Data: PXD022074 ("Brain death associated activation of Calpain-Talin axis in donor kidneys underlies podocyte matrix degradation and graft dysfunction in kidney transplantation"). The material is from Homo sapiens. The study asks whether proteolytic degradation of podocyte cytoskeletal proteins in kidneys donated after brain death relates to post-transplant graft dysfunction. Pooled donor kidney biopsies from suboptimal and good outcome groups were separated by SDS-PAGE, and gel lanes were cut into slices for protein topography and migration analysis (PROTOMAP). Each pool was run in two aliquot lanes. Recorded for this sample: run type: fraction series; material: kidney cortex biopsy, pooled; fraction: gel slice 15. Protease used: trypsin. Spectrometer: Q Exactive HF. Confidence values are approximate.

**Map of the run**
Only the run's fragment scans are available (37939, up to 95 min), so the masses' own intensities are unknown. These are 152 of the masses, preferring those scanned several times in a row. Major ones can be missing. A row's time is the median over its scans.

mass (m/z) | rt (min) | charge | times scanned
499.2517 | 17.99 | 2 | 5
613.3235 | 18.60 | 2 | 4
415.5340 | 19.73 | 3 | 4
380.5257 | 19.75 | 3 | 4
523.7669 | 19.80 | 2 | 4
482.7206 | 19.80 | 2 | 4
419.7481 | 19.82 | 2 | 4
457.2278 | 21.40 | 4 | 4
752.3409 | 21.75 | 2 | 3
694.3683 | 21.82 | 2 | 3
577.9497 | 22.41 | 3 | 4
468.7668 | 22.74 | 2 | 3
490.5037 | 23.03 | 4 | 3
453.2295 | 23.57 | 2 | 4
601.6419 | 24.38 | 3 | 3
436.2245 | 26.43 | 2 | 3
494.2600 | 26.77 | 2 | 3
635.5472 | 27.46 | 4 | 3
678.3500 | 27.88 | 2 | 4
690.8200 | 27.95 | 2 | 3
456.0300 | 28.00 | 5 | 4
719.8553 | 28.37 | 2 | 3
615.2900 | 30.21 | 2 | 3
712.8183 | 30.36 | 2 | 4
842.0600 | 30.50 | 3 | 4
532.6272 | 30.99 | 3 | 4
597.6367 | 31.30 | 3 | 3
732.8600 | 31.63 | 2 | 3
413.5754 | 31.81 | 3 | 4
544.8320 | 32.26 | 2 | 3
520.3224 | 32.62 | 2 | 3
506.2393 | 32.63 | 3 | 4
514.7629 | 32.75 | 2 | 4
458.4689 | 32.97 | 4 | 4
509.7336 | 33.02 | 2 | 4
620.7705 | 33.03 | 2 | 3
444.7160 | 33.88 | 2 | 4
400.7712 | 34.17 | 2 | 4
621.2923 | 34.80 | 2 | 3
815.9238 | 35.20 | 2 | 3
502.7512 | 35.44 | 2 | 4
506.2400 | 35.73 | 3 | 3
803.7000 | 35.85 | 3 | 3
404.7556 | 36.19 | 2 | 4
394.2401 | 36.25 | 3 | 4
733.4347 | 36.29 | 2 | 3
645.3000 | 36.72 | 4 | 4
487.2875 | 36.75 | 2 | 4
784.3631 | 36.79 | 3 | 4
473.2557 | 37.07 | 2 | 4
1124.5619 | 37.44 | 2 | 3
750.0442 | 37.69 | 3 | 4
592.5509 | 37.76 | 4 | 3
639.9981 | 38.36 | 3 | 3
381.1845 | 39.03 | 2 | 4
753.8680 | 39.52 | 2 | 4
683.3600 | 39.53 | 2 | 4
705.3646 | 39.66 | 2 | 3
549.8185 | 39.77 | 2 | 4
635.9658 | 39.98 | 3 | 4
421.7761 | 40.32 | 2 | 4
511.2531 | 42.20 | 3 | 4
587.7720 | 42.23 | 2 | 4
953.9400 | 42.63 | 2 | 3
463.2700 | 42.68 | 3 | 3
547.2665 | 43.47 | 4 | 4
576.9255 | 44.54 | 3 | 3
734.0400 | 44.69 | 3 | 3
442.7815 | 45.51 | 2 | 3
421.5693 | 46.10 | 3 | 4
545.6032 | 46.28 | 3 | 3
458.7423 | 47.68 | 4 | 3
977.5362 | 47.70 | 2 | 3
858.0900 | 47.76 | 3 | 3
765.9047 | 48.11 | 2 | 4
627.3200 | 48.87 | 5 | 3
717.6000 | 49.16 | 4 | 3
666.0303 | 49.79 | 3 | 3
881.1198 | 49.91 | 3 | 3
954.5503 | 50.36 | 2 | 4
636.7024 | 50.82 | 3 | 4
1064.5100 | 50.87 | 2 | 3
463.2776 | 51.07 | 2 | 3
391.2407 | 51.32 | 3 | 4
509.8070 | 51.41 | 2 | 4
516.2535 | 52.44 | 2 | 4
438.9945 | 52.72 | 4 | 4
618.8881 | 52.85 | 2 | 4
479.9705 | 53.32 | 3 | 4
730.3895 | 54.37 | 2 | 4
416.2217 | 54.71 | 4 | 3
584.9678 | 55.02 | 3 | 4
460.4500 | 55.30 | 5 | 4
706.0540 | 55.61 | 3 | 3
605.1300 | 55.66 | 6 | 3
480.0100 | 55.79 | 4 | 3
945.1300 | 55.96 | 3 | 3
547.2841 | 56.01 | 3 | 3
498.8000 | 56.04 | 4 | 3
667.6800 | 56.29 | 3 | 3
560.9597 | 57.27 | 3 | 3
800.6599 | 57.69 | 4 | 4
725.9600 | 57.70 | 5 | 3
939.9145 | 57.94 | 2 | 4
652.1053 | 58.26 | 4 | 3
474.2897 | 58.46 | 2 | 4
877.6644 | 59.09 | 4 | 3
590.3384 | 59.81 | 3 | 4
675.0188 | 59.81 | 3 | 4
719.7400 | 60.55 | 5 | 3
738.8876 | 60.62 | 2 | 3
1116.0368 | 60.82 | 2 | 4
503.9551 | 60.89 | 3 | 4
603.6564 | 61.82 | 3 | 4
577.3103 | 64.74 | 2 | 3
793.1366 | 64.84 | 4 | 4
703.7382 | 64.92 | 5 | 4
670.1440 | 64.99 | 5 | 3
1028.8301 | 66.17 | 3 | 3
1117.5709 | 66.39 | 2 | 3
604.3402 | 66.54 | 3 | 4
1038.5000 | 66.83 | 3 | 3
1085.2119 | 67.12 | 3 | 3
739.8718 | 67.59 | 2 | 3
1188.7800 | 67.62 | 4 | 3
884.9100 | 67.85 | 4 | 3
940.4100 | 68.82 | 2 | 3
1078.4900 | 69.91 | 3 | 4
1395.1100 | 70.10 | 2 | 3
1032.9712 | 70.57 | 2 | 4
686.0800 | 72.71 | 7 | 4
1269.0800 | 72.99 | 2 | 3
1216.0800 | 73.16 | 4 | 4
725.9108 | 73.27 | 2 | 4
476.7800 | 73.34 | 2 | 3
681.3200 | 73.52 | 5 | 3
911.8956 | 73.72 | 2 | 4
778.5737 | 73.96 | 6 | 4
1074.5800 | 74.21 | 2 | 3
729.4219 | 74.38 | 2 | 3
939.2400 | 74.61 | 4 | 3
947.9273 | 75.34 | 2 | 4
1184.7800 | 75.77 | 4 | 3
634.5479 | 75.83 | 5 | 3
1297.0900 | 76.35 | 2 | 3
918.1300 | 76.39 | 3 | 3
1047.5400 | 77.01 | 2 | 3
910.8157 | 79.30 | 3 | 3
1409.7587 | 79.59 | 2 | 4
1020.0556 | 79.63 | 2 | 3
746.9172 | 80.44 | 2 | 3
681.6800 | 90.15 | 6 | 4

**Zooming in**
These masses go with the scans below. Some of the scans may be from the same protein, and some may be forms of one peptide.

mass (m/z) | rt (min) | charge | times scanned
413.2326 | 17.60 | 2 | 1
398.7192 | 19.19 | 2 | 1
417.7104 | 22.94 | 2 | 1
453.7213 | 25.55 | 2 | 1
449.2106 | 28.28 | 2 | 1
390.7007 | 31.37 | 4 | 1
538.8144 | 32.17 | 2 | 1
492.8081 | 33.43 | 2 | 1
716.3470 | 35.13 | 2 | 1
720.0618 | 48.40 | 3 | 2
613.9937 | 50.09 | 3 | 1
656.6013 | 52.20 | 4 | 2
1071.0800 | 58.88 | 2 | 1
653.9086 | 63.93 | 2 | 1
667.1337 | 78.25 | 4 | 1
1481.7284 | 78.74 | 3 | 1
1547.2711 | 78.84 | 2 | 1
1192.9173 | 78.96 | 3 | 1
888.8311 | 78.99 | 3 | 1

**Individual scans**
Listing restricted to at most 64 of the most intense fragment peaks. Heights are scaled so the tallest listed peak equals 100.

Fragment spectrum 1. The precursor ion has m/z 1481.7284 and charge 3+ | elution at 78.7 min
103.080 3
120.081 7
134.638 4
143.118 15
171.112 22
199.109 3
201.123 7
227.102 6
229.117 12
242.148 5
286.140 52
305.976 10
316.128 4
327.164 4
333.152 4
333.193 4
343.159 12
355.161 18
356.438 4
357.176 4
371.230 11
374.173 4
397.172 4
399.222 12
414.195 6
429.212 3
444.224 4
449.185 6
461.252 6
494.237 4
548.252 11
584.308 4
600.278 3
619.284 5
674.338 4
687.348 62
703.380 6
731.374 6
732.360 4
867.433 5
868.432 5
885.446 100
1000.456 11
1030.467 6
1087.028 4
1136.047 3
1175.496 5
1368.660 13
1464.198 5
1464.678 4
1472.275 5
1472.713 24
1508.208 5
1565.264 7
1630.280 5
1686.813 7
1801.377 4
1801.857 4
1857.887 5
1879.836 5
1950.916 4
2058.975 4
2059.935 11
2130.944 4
Fragment matches: 333.193 [y2 +WK]; 461.252 [y3 +Q]; 687.348 [y5 +PE]; 885.446 [y7 +PT]; 1000.456 [y8 +D]; 1368.660 [y12]; 2058.975 [y18]; 1136.047 [y20²⁺ +VL]; 171.112 [b2 +GL]; 286.140 [b3 +D]; 399.222 [b4 +L]; 584.308 [b6 +QG]; 731.374 [b7 +F]; 444.224 [y3-NH3]; 867.433 [y7-H2O]; 868.432 [y7-NH3]; 1472.713 [b27-NH3²⁺]; 143.118 [a2]; 371.230 [a4]; 703.380 [a7]; 199.109 [int PT]; 201.123 [int SI]; 227.102 [int PE]; 229.117 [int LD]; 242.148 [int LQ]; 355.161 [int PEQ]; 357.176 [int DLQ]; 374.173 [int PEF]; 120.081 [immonium F]
ID: GLDLQGFLNDLENAPEFSIVVLHAC[Carbamidomethyl]AHNPTGIDPTPEQWK 90%
From: Aspartate aminotransferase, cytoplasmic (GOT1, P17174)

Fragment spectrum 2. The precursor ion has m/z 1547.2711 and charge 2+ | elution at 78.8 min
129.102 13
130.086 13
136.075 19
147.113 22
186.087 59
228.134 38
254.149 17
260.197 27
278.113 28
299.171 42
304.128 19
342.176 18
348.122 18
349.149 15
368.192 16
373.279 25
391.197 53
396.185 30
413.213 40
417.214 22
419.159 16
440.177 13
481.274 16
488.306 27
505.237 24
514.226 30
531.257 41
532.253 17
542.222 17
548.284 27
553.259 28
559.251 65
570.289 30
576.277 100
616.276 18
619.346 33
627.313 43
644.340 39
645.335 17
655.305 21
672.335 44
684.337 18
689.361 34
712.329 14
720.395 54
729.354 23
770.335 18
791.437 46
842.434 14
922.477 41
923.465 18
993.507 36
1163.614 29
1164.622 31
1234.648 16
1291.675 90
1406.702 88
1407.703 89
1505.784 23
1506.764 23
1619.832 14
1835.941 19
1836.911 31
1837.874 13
Fragment matches: 147.113 [y1 +K]; 260.197 [y2 +I]; 373.279 [y3 +I]; 488.306 [y4 +D]; 619.346 [y5 +M]; 720.395 [y6 +T]; 791.437 [y7 +A]; 922.477 [y8 +M]; 993.507 [y9 +A]; 1163.614 [y11 +GL]; 1234.648 [y12 +A]; 1291.675 [y13 +G]; 1406.702 [y14 +N[Deamidated]]; 1505.784 [y15 +V]; 186.087 [b2 +AN]; 299.171 [b3 +L]; 413.213 [b4 +N]; 576.277 [b5 +Y]; 689.361 [b6 +I]; 129.102 [y1-H2O]; 130.086 [y1-NH3]; 396.185 [b4-NH3]; 559.251 [b5-NH3]; 672.335 [b6-NH3]; 729.354 [b7-NH3]; 842.434 [b8-NH3]; 548.284 [a5]; 228.134 [int NL]; 278.113 [int NY]; 342.176 [int NLN]; 348.122 [int TMD]; 391.197 [int LNY]; 419.159 [int ATMD]; 505.237 [int NLNY]; 136.075 [immonium Y]; 1164.622 [y11 iso1]; 1407.703 [y14 iso1]
ID: ANLNYIGLDGNIGC[Carbamidomethyl]LVN[Deamidated]GAGLAMATMDIIK 98%
From: Succinate--CoA ligase [ADP-forming] subunit beta, mitochondrial (SUCLA2, Q9P2R7)

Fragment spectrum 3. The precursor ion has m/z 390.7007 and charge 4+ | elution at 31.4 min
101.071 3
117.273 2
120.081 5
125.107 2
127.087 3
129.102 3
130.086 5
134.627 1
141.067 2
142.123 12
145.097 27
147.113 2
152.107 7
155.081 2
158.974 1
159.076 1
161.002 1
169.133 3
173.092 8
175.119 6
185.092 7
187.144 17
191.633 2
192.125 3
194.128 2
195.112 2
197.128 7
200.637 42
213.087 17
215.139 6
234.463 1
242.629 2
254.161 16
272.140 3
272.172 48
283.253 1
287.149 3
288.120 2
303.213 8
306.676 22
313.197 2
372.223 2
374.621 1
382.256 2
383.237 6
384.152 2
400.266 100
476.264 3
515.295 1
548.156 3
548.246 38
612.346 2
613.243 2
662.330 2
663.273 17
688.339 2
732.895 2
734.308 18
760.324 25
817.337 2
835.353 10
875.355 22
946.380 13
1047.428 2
Fragment matches: 147.113 [y1 +K]; 303.213 [y2 +R]; 400.266 [y3 +P]; 200.637 [y3²⁺]; 515.295 [y4 +D]; 612.346 [y5 +P]; 306.676 [y5²⁺]; 215.139 [b2 +LT]; 129.102 [y1-H2O]; 130.086 [y1-NH3]; 382.256 [y3-H2O]; 383.237 [y3-NH3]; 192.125 [y3-NH3²⁺]; 197.128 [b2-H2O]; 187.144 [a2]; 288.120 [int TAD]; 548.246 [int DFRE]; 120.081 [immonium F]
ID: LTADFREDPDPRK 99%
From: Aspartate aminotransferase, cytoplasmic (GOT1, P17174)

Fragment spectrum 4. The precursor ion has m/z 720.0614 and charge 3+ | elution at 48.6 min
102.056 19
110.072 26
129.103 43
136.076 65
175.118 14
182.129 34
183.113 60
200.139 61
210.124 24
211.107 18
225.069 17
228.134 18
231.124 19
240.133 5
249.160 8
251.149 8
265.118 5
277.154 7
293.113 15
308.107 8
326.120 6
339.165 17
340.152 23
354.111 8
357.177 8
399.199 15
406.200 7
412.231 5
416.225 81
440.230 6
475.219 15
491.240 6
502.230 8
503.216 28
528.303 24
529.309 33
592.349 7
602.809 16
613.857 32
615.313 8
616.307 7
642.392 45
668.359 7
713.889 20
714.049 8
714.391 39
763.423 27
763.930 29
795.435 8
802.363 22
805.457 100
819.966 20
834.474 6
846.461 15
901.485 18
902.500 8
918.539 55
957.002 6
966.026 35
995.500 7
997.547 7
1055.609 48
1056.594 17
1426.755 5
Fragment matches: 175.118 [y1 +R]; 416.225 [y4 +PSG]; 529.309 [y5 +L]; 642.392 [y6 +L]; 805.457 [y7 +Y]; 918.539 [y8 +I]; 1055.609 [y9 +H]; 528.303 [y9²⁺]; 592.349 [y10²⁺ +K]; 713.889 [y12²⁺ +NE]; 763.423 [y13²⁺ +V]; 819.966 [y14²⁺ +L]; 966.026 [y16²⁺ +EY]; 228.134 [b2 +QV]; 357.177 [b3 +E]; 399.199 [y4-NH3]; 210.124 [b2-H2O]; 211.107 [b2-NH3]; 339.165 [b3-H2O]; 340.152 [b3-NH3]; 502.230 [b4-H2O]; 503.216 [b4-NH3]; 615.313 [b5-H2O]; 668.359 [b11-H2O²⁺]; 200.139 [a2]; 714.049 [parent-H2O³⁺]; 714.391 [parent-NH3³⁺]; 249.160 [int YL-CO]; 251.149 [int HI]; 265.118 [int EY-CO]; 277.154 [int YL]; 293.113 [int EY]; 406.200 [int EYL]; 102.056 [immonium E]; 110.072 [immonium H]; 136.076 [immonium Y]; 763.930 [y13²⁺ iso1]
ID: QVEYLVNEKHIYLLPSGR 99%
From: Aspartate aminotransferase, cytoplasmic (GOT1, P17174)

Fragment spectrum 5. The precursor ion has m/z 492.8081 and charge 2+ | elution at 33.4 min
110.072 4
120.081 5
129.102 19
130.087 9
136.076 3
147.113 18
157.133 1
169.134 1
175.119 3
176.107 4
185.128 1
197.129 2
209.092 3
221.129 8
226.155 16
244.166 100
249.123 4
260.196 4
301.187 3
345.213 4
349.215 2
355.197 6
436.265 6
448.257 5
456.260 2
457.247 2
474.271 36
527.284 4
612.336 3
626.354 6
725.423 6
Fragment matches: 147.113 [y1 +K]; 260.196 [y2 +I]; 197.129 [b2 +[Delta:H(2)C(2)]-LG]; 527.284 [b5 +SKD]; 626.354 [b6 +V]; 725.423 [b7 +V]; 129.102 [y1-H2O]; 130.087 [y1-NH3]; 169.134 [a2]
ID: [Delta:H(2)C(2)]-LGSKDVVIK 75%; or something unlisted 25%
From: Succinate--CoA ligase [ADP-forming] subunit beta, mitochondrial (SUCLA2, Q9P2R7), if the peptide is right

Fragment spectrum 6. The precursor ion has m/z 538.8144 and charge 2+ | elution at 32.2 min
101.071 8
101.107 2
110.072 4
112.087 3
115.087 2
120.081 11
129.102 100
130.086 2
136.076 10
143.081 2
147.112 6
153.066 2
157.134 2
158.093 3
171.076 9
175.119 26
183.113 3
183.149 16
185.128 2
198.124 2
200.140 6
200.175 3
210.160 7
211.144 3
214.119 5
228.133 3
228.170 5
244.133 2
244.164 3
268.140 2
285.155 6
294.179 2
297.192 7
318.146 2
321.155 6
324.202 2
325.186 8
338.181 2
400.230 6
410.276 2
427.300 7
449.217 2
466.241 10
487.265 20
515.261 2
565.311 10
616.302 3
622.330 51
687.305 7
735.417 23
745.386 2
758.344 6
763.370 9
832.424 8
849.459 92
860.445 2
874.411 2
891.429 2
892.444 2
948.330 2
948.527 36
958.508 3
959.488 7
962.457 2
Fragment matches: 175.119 [y1 +R]; 338.181 [y2 +Y]; 466.241 [y4 +GA]; 565.311 [y5 +V]; 622.330 [y6 +G]; 735.417 [y7 +L]; 849.459 [y8 +N]; 948.527 [y9 +V]; 228.170 [b2 +KV]; 158.093 [y1-NH3]; 321.155 [y2-NH3]; 449.217 [y4-NH3]; 832.424 [y8-NH3]; 210.160 [b2-H2O]; 211.144 [b2-NH3]; 324.202 [b3-H2O]; 325.186 [b3-NH3]; 297.192 [b6-H2O²⁺]; 101.107 [a1]; 200.175 [a2]; 200.140 [int NL-CO]; 214.119 [int VN]; 228.133 [int NL]; 285.155 [int NLG]; 112.087 [immonium R-NH3]; 136.076 [immonium Y]
ID: KVNLGVGAYR 99%
From: Aspartate aminotransferase, cytoplasmic (GOT1, P17174)

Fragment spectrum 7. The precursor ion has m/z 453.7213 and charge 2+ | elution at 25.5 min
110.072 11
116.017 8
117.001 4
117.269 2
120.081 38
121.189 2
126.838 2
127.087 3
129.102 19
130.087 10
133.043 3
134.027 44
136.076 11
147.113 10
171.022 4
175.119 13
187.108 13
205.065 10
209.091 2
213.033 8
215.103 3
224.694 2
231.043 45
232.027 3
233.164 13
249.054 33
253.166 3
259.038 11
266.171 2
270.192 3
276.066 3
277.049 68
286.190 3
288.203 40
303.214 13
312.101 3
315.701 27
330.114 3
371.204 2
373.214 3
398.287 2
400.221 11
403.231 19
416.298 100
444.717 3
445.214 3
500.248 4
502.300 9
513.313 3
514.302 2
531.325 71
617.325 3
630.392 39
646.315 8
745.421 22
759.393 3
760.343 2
Fragment matches: 147.113 [y1 +K]; 303.214 [y2 +R]; 416.298 [y3 +I]; 531.325 [y4 +D]; 129.102 [y1-H2O]; 130.087 [y1-NH3]; 286.190 [y2-NH3]; 398.287 [y3-H2O]; 513.313 [y4-H2O]; 514.302 [y4-NH3]; 444.717 [parent-H2O²⁺]; 500.248 [int DDIR]
ID: [Acetyl]-MSDDIRK 75%; or something unlisted 25%
From: Focadhesin (FOCAD, Q5VW36), if the peptide is right

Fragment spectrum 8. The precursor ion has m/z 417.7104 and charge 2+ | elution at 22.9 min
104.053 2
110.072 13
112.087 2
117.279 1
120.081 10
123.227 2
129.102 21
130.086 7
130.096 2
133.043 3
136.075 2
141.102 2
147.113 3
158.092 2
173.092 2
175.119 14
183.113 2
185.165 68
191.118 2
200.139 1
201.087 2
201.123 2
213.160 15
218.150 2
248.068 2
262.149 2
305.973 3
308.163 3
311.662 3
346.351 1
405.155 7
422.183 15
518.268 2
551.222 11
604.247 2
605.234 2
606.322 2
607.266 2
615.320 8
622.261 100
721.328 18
Fragment matches: 175.119 [y1 +R]; 262.149 [y2 +S]; 422.183 [y3 +C[Carbamidomethyl]]; 551.222 [y4 +E]; 622.261 [y5 +A]; 721.328 [y6 +V]; 213.160 [b2 +LV]; 158.092 [y1-NH3]; 405.155 [y3-NH3]; 604.247 [y5-H2O]; 605.234 [y5-NH3]; 185.165 [a2]; 173.092 [int AE-CO]; 201.087 [int AE]; 248.068 [int C[Carbamidomethyl]S]; 112.087 [immonium R-NH3]; 133.043 [immonium C(cam)]
ID: LVAEC[Carbamidomethyl]SR 99%
From: Queuine tRNA-ribosyltransferase catalytic subunit 1 (QTRT1, Q9BXR0)

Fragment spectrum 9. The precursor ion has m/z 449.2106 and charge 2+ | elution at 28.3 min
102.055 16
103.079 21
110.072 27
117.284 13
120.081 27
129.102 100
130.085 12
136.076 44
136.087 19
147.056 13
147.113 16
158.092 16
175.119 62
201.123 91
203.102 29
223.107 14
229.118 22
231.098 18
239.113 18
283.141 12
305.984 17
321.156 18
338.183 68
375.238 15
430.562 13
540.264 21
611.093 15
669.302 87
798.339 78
Fragment matches: 175.119 [y1 +R]; 338.183 [y2 +Y]; 540.264 [y4 +AM]; 669.302 [y5 +E]; 798.339 [y6 +E]; 229.118 [b2 +VE]; 158.092 [y1-NH3]; 321.156 [y2-NH3]; 201.123 [a2]; 102.055 [immonium E]; 136.076 [immonium Y]
ID: VEEAMYR 99%
From: Queuine tRNA-ribosyltransferase catalytic subunit 1 (QTRT1, Q9BXR0)

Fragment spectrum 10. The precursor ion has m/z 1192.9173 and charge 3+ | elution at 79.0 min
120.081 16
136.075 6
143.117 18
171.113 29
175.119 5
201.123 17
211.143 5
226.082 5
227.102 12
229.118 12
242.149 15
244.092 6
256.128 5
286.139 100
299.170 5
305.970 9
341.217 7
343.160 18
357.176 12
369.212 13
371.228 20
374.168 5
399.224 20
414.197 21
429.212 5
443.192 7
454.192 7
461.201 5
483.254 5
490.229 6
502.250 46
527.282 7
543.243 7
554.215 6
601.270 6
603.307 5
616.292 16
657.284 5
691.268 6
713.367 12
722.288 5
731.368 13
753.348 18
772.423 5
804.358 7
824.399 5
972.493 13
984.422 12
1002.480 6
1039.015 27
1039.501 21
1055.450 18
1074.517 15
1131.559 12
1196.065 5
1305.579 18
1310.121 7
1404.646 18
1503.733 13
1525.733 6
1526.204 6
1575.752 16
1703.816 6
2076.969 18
Against scan 1, this peptide measures about 866.43 Da lighter. Recurring here: that scan's b2, b3, b4 and b7.
Fragment matches: 502.250 [y5]; 616.292 [y6 +N]; 753.348 [y7 +H]; 824.399 [y8 +A]; 984.422 [y9 +C[Carbamidomethyl]]; 1055.450 [y10 +A]; 1305.579 [y12 +LH]; 1404.646 [y13 +V]; 1503.733 [y14 +V]; 1039.015 [y19²⁺]; 1074.517 [y20²⁺ +A]; 1131.559 [y21²⁺ +N]; 1196.065 [y22²⁺ +E]; 1310.121 [y24²⁺ +DL]; 1525.733 [y28²⁺]; 1703.816 [y31²⁺ +DLQ]; 171.113 [b2 +GL]; 286.139 [b3 +D]; 399.224 [b4 +L]; 527.282 [b5 +Q]; 731.368 [b7 +GF]; 229.118 [y2-H2O]; 713.367 [b7-H2O]; 143.117 [a2]; 371.228 [a4]; 201.123 [int SI]; 226.082 [int EN-H2O]; 227.102 [int PE]; 242.149 [int LQ]; 244.092 [int EN]; 256.128 [int PTG]; 299.170 [int LQG]; 343.160 [int LND]; 357.176 [int DLQ]; 369.212 [int PTGI]; 374.168 [int PEF]; 414.197 [int DLQG]; 461.201 [int PEFS]; 490.229 [int FLND]; 120.081 [immonium F]
ID: GLDLQGFLNDLENAPEFSIVVLHAC[Carbamidomethyl]AHNPTGID 99%
From: Aspartate aminotransferase, cytoplasmic (GOT1, P17174)

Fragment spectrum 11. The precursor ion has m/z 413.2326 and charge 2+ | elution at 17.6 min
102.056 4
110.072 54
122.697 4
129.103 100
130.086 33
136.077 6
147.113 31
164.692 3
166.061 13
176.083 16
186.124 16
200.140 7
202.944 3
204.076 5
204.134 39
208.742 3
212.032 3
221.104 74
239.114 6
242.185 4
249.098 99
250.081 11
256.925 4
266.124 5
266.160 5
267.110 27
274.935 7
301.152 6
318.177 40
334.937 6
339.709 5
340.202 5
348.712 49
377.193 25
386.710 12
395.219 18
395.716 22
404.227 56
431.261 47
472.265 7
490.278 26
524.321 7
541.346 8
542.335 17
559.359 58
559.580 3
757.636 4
Fragment matches: 147.113 [y1 +K]; 204.134 [y2 +G]; 318.177 [y3 +N]; 431.261 [y4 +L]; 559.359 [y5 +K]; 348.712 [y6²⁺ +H]; 267.110 [b2 +EH]; 129.103 [y1-H2O]; 130.086 [y1-NH3]; 186.124 [y2-H2O]; 301.152 [y3-NH3]; 542.335 [y5-NH3]; 340.202 [y6-NH3²⁺]; 249.098 [b2-H2O]; 377.193 [b3-H2O]; 490.278 [b4-H2O]; 102.056 [a1]; 239.114 [a2]; 404.227 [parent-H2O²⁺]; 242.185 [int KL]; 266.160 [int HK]; 110.072 [immonium H]
ID: EHKLNGK 99%
From: Heterogeneous nuclear ribonucleoprotein D0 (HNRNPD, Q14103)

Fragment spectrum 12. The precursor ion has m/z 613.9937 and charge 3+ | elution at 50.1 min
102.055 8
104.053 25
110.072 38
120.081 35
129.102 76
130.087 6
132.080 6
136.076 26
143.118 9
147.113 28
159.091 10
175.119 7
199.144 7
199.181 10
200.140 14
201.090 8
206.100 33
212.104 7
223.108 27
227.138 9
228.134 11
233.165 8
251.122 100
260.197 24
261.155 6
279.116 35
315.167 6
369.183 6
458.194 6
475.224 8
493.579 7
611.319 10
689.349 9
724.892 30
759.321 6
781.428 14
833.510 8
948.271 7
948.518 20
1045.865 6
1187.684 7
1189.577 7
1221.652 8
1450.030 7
Fragment matches: 147.113 [y1 +K]; 260.197 [y2 +L]; 833.510 [y7]; 1221.652 [y10 +SWD]; 611.319 [y10²⁺]; 724.892 [y13²⁺ +GGL]; 781.428 [y14²⁺ +I]; 279.116 [b2 +MF]; 129.102 [y1-H2O]; 130.087 [y1-NH3]; 251.122 [a2]; 228.134 [int IGG]; 315.167 [int GGLS]; 104.053 [immonium M]; 120.081 [immonium F]; 159.091 [immonium W]
ID: MFIGGLSWDTTKKDLK 90%
From: Heterogeneous nuclear ribonucleoprotein D0 (HNRNPD, Q14103)

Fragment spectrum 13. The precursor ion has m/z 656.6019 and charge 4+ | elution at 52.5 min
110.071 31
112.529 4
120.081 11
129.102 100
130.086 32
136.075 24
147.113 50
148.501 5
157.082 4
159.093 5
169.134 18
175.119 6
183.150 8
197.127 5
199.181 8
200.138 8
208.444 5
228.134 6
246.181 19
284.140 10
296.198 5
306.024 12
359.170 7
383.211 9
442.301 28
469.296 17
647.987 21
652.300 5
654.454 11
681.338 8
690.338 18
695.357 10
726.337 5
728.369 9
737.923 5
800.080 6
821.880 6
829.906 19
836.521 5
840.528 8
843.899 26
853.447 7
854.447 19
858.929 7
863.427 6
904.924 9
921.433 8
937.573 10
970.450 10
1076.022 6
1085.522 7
Fragment matches: 147.113 [y1 +K]; 246.181 [y2 +V]; 442.301 [y4 +PV]; 654.454 [y6 +VL]; 840.528 [y7 +W]; 937.573 [y8 +P]; 469.296 [y8²⁺]; 695.357 [b13²⁺]; 843.899 [b15²⁺ +C[Carbamidomethyl]H]; 690.338 [b18³⁺ +PWV]; 129.102 [y1-H2O]; 130.086 [y1-NH3]; 169.134 [int PV-CO]; 197.127 [int PV]; 200.138 [int NL-CO]; 228.134 [int NL]; 284.140 [int PW]; 296.198 [int PVV]; 110.071 [immonium H]; 136.075 [immonium Y]; 159.093 [immonium W]
ID: KVNLGVGAYRTDDC[Carbamidomethyl]HPWVLPVVK 90%
From: Aspartate aminotransferase, cytoplasmic (GOT1, P17174)

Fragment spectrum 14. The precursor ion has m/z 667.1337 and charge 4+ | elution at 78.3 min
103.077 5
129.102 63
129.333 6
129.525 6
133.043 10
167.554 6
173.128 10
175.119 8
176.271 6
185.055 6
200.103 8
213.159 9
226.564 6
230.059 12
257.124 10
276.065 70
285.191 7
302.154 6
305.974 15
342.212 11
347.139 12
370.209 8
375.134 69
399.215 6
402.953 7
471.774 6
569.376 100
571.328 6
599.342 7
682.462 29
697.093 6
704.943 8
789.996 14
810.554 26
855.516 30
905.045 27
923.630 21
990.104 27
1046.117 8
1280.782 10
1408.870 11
Fragment matches: 175.119 [y1 +R]; 569.376 [y5]; 285.191 [y5²⁺]; 682.462 [y6 +I]; 810.554 [y7 +K]; 923.630 [y8 +I]; 1280.782 [y11 +DLE]; 1408.870 [y12 +K]; 704.943 [y12²⁺]; 789.996 [y14²⁺ +AV]; 855.516 [y15²⁺ +M]; 905.045 [y16²⁺ +V]; 990.104 [y18²⁺ +GI]; 276.065 [b2 +C[Carbamidomethyl]D]; 375.134 [b3 +V]; 133.043 [a1]; 347.139 [a3]; 200.103 [int AQ]; 213.159 [int VI]; 257.124 [int AQG]; 302.154 [int VMA]; 370.209 [int IAQG]
ID: C[Carbamidomethyl]DVIAQGIVMAVKDLEIKIPVVVR 99%
From: Succinate--CoA ligase [ADP-forming] subunit beta, mitochondrial (SUCLA2, Q9P2R7)

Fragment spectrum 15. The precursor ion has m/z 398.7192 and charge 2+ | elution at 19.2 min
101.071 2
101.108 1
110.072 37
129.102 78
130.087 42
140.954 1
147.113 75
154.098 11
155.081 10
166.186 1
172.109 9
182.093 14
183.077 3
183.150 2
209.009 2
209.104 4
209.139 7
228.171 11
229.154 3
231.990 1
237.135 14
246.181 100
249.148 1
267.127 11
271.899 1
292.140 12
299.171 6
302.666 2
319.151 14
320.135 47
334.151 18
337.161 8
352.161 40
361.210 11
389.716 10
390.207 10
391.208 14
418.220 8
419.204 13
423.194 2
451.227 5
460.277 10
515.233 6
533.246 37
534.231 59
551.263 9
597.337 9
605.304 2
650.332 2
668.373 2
Fragment matches: 147.113 [y1 +K]; 246.181 [y2 +V]; 361.210 [y3 +D]; 460.277 [y4 +V]; 597.337 [y5 +H]; 299.171 [y5²⁺]; 668.373 [y6 +A]; 337.161 [b3 +QAH]; 551.263 [b5 +VD]; 650.332 [b6 +V]; 129.102 [y1-H2O]; 130.087 [y1-NH3]; 228.171 [y2-H2O]; 229.154 [y2-NH3]; 182.093 [b2-H2O]; 183.077 [b2-NH3]; 319.151 [b3-H2O]; 320.135 [b3-NH3]; 418.220 [b4-H2O]; 419.204 [b4-NH3]; 533.246 [b5-H2O]; 534.231 [b5-NH3]; 267.127 [b5-H2O²⁺]; 101.071 [a1]; 172.109 [a2]; 389.716 [parent-H2O²⁺]; 390.207 [parent-NH3²⁺]; 209.104 [int AH]; 209.139 [int HV-CO]; 237.135 [int HV]; 352.161 [int HVD]; 451.227 [int HVDV]; 101.108 [immonium K]; 110.072 [immonium H]
ID: QAHVDVK 99%
From: Succinate--CoA ligase [ADP-forming] subunit beta, mitochondrial (SUCLA2, Q9P2R7)

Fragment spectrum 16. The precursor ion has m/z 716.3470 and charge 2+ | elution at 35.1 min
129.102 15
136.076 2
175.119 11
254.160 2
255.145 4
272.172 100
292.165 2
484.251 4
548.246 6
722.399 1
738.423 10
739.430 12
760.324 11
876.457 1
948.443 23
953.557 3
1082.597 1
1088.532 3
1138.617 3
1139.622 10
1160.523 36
Compared with scan 3, the neutral mass is about 128.09 Da lighter. Shifted by that mass: that scan's y2 to 175.119 (y1 here), y3 to 272.172 (y2 here), y5 to 484.251 (y4 here).
Fragment matches: 175.119 [y1 +R]; 272.172 [y2 +P]; 484.251 [y4 +PD]; 948.443 [b8]; 1160.523 [b10 +PD]; 254.160 [y2-H2O]; 255.145 [y2-NH3]; 548.246 [int DFRE]
ID: LTADFREDPDPR 90%
From: Aspartate aminotransferase, cytoplasmic (GOT1, P17174)

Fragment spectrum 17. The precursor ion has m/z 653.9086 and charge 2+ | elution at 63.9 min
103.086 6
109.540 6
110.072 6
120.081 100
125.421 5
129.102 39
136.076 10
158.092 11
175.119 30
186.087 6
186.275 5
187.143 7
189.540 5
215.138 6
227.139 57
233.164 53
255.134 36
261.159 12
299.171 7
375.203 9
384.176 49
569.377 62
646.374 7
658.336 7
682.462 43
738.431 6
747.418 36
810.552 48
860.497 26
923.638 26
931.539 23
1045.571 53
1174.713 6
Relative to scan 14, this peptide measures about 1358.70 Da lighter. Recurring here: that scan's y1, y5, y6, y7 and y8.
Fragment matches: 175.119 [y1 +R]; 569.377 [y5]; 682.462 [y6 +I]; 810.552 [y7 +K]; 923.638 [y8 +I]; 255.134 [b2 +[Delta:H(2)C(2)]-DL]; 384.176 [b3 +E]; 738.431 [b6 +IKI]; 158.092 [y1-NH3]; 227.139 [a2]
ID: [Delta:H(2)C(2)]-DLEIKIPVVVR 75%; or something unlisted 25%
From: Succinate--CoA ligase [ADP-forming] subunit beta, mitochondrial (SUCLA2, Q9P2R7), if the peptide is right

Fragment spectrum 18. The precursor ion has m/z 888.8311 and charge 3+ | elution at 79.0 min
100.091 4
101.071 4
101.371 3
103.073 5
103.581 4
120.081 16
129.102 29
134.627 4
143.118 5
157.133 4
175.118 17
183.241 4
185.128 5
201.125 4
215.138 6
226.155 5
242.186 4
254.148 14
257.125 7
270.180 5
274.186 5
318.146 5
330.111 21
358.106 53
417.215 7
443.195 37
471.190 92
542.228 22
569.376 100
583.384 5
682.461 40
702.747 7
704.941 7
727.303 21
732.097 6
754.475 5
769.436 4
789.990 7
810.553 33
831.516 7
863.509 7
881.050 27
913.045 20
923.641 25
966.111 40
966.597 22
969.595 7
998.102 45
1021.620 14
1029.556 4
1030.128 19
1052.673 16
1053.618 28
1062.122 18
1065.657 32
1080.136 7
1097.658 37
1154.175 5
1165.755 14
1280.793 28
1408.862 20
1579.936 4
Against scan 14, this peptide measures about 1.03 Da lighter. Recurring here: scan 14's y5, y6, y7, y8, y11, y12, y12²⁺ and y14²⁺.
Fragment matches: 175.118 [y1 +R]; 274.186 [y2 +V]; 569.376 [y5 +PVV]; 682.461 [y6 +I]; 810.553 [y7 +K]; 923.641 [y8 +I]; 1052.673 [y9 +E]; 1165.755 [y10 +L]; 583.384 [y10²⁺]; 1280.793 [y11 +D]; 1408.862 [y12 +K]; 704.941 [y12²⁺]; 754.475 [y13²⁺ +V]; 789.990 [y14²⁺ +A]; 863.509 [y15²⁺ +M[Oxidation]]; 913.045 [y16²⁺ +V]; 969.595 [y17²⁺ +I]; 998.102 [y18²⁺ +G]; 1062.122 [y19²⁺ +Q]; 1097.658 [y20²⁺ +A]; 1154.175 [y21²⁺ +I]; 358.106 [b3 +C[Pyro-carbamidomethyl]DV]; 471.190 [b4 +I]; 542.228 [b5 +A]; 727.303 [b7 +QG]; 831.516 [y15-CH4SO²⁺]; 881.050 [y16-CH4SO²⁺]; 1030.128 [y19-CH4SO²⁺]; 1053.618 [y19-NH3²⁺]; 330.111 [a3]; 443.195 [a4]; 157.133 [int IA-CO]; 185.128 [int IA]; 242.186 [int IK]; 257.125 [int AQG]; 270.180 [int GIV]; 318.146 [int VM[Oxidation]A]; 417.215 [int GIVM[Oxidation]]; 101.071 [immonium Q]
ID: C[Pyro-carbamidomethyl]DVIAQGIVM[Oxidation]AVKDLEIKIPVVVR 70%; or something unlisted 30%
From: Succinate--CoA ligase [ADP-forming] subunit beta, mitochondrial (SUCLA2, Q9P2R7), if the peptide is right

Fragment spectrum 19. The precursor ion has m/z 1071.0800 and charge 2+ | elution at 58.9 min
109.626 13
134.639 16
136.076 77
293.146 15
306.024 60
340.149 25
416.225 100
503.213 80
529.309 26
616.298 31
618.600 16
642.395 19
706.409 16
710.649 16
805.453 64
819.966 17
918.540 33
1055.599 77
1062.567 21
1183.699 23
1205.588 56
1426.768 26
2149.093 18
Against scan 4, this peptide measures about 17.02 Da lighter. The peaks in common include that scan's y4, y5, y6, y7, y8, y9 and y14²⁺.
Fragment matches: 416.225 [y4]; 529.309 [y5 +L]; 642.395 [y6 +L]; 805.453 [y7 +Y]; 918.540 [y8 +I]; 1055.599 [y9 +H]; 1183.699 [y10 +K]; 1426.768 [y12 +NE]; 819.966 [y14²⁺ +LV]; 340.149 [b3 +[Gln->pyro-Glu]-QVE]; 503.213 [b4 +Y]; 616.298 [b5 +L]; 1205.588 [b10-H2O]; 1062.567 [parent-NH3²⁺]; 136.076 [immonium Y]
ID: [Gln->pyro-Glu]-QVEYLVNEKHIYLLPSGR 90%
From: Aspartate aminotransferase, cytoplasmic (GOT1, P17174)

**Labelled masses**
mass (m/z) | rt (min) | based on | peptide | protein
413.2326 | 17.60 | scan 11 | EHKLNGK | HNRNPD
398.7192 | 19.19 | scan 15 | QAHVDVK | SUCLA2
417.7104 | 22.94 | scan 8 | LVAEC[Carbamidomethyl]SR | QTRT1
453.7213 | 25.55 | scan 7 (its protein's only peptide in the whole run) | [Acetyl]-MSDDIRK (uncertain) | FOCAD, if the peptide is right (rests on one peptide)
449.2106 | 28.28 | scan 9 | VEEAMYR | QTRT1
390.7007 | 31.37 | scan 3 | LTADFREDPDPRK | GOT1
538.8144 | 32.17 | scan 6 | KVNLGVGAYR | GOT1
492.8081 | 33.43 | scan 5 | [Delta:H(2)C(2)]-LGSKDVVIK (uncertain) | SUCLA2, if the peptide is right
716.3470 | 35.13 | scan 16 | LTADFREDPDPR | GOT1
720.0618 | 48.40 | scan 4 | QVEYLVNEKHIYLLPSGR | GOT1
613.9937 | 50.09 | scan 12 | MFIGGLSWDTTKKDLK | HNRNPD
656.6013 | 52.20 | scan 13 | KVNLGVGAYRTDDC[Carbamidomethyl]HPWVLPVVK | GOT1
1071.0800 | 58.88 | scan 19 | [Gln->pyro-Glu]-QVEYLVNEKHIYLLPSGR | GOT1
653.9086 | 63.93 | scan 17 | [Delta:H(2)C(2)]-DLEIKIPVVVR (uncertain) | SUCLA2, if the peptide is right
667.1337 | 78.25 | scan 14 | C[Carbamidomethyl]DVIAQGIVMAVKDLEIKIPVVVR | SUCLA2
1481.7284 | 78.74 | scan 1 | GLDLQGFLNDLENAPEFSIVVLHAC[Carbamidomethyl]AHNPTGIDPTPEQWK | GOT1
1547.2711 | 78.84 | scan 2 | ANLNYIGLDGNIGC[Carbamidomethyl]LVN[Deamidated]GAGLAMATMDIIK | SUCLA2
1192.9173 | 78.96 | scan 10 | GLDLQGFLNDLENAPEFSIVVLHAC[Carbamidomethyl]AHNPTGID | GOT1
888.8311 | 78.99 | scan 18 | C[Pyro-carbamidomethyl]DVIAQGIVM[Oxidation]AVKDLEIKIPVVVR (uncertain) | SUCLA2, if the peptide is right

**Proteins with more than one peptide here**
- Scans 1, 3, 4, 6, 10, 13, 16 and 19: 7 peptides of Aspartate aminotransferase, cytoplasmic (GOT1, P17174). These scans cover residues 21-55, 168-207 and 370-387 of its 413 residues.
- Scans 2, 14 and 15: 3 peptides of Succinate--CoA ligase [ADP-forming] subunit beta, mitochondrial (SUCLA2, Q9P2R7). These scans cover residues 307-336, 384-407 and 452-458 of its 463 residues. Scans 5, 17 and 18 may belong here too.
- Scans 8 and 9: 2 peptides of Queuine tRNA-ribosyltransferase catalytic subunit 1 (QTRT1, Q9BXR0). These scans cover residues 19-25 and 171-177 of its 403 residues.
- Scans 11 and 12: 2 peptides of Heterogeneous nuclear ribonucleoprotein D0 (HNRNPD, Q14103). These scans cover residues 99-114 and 159-165 of its 355 residues.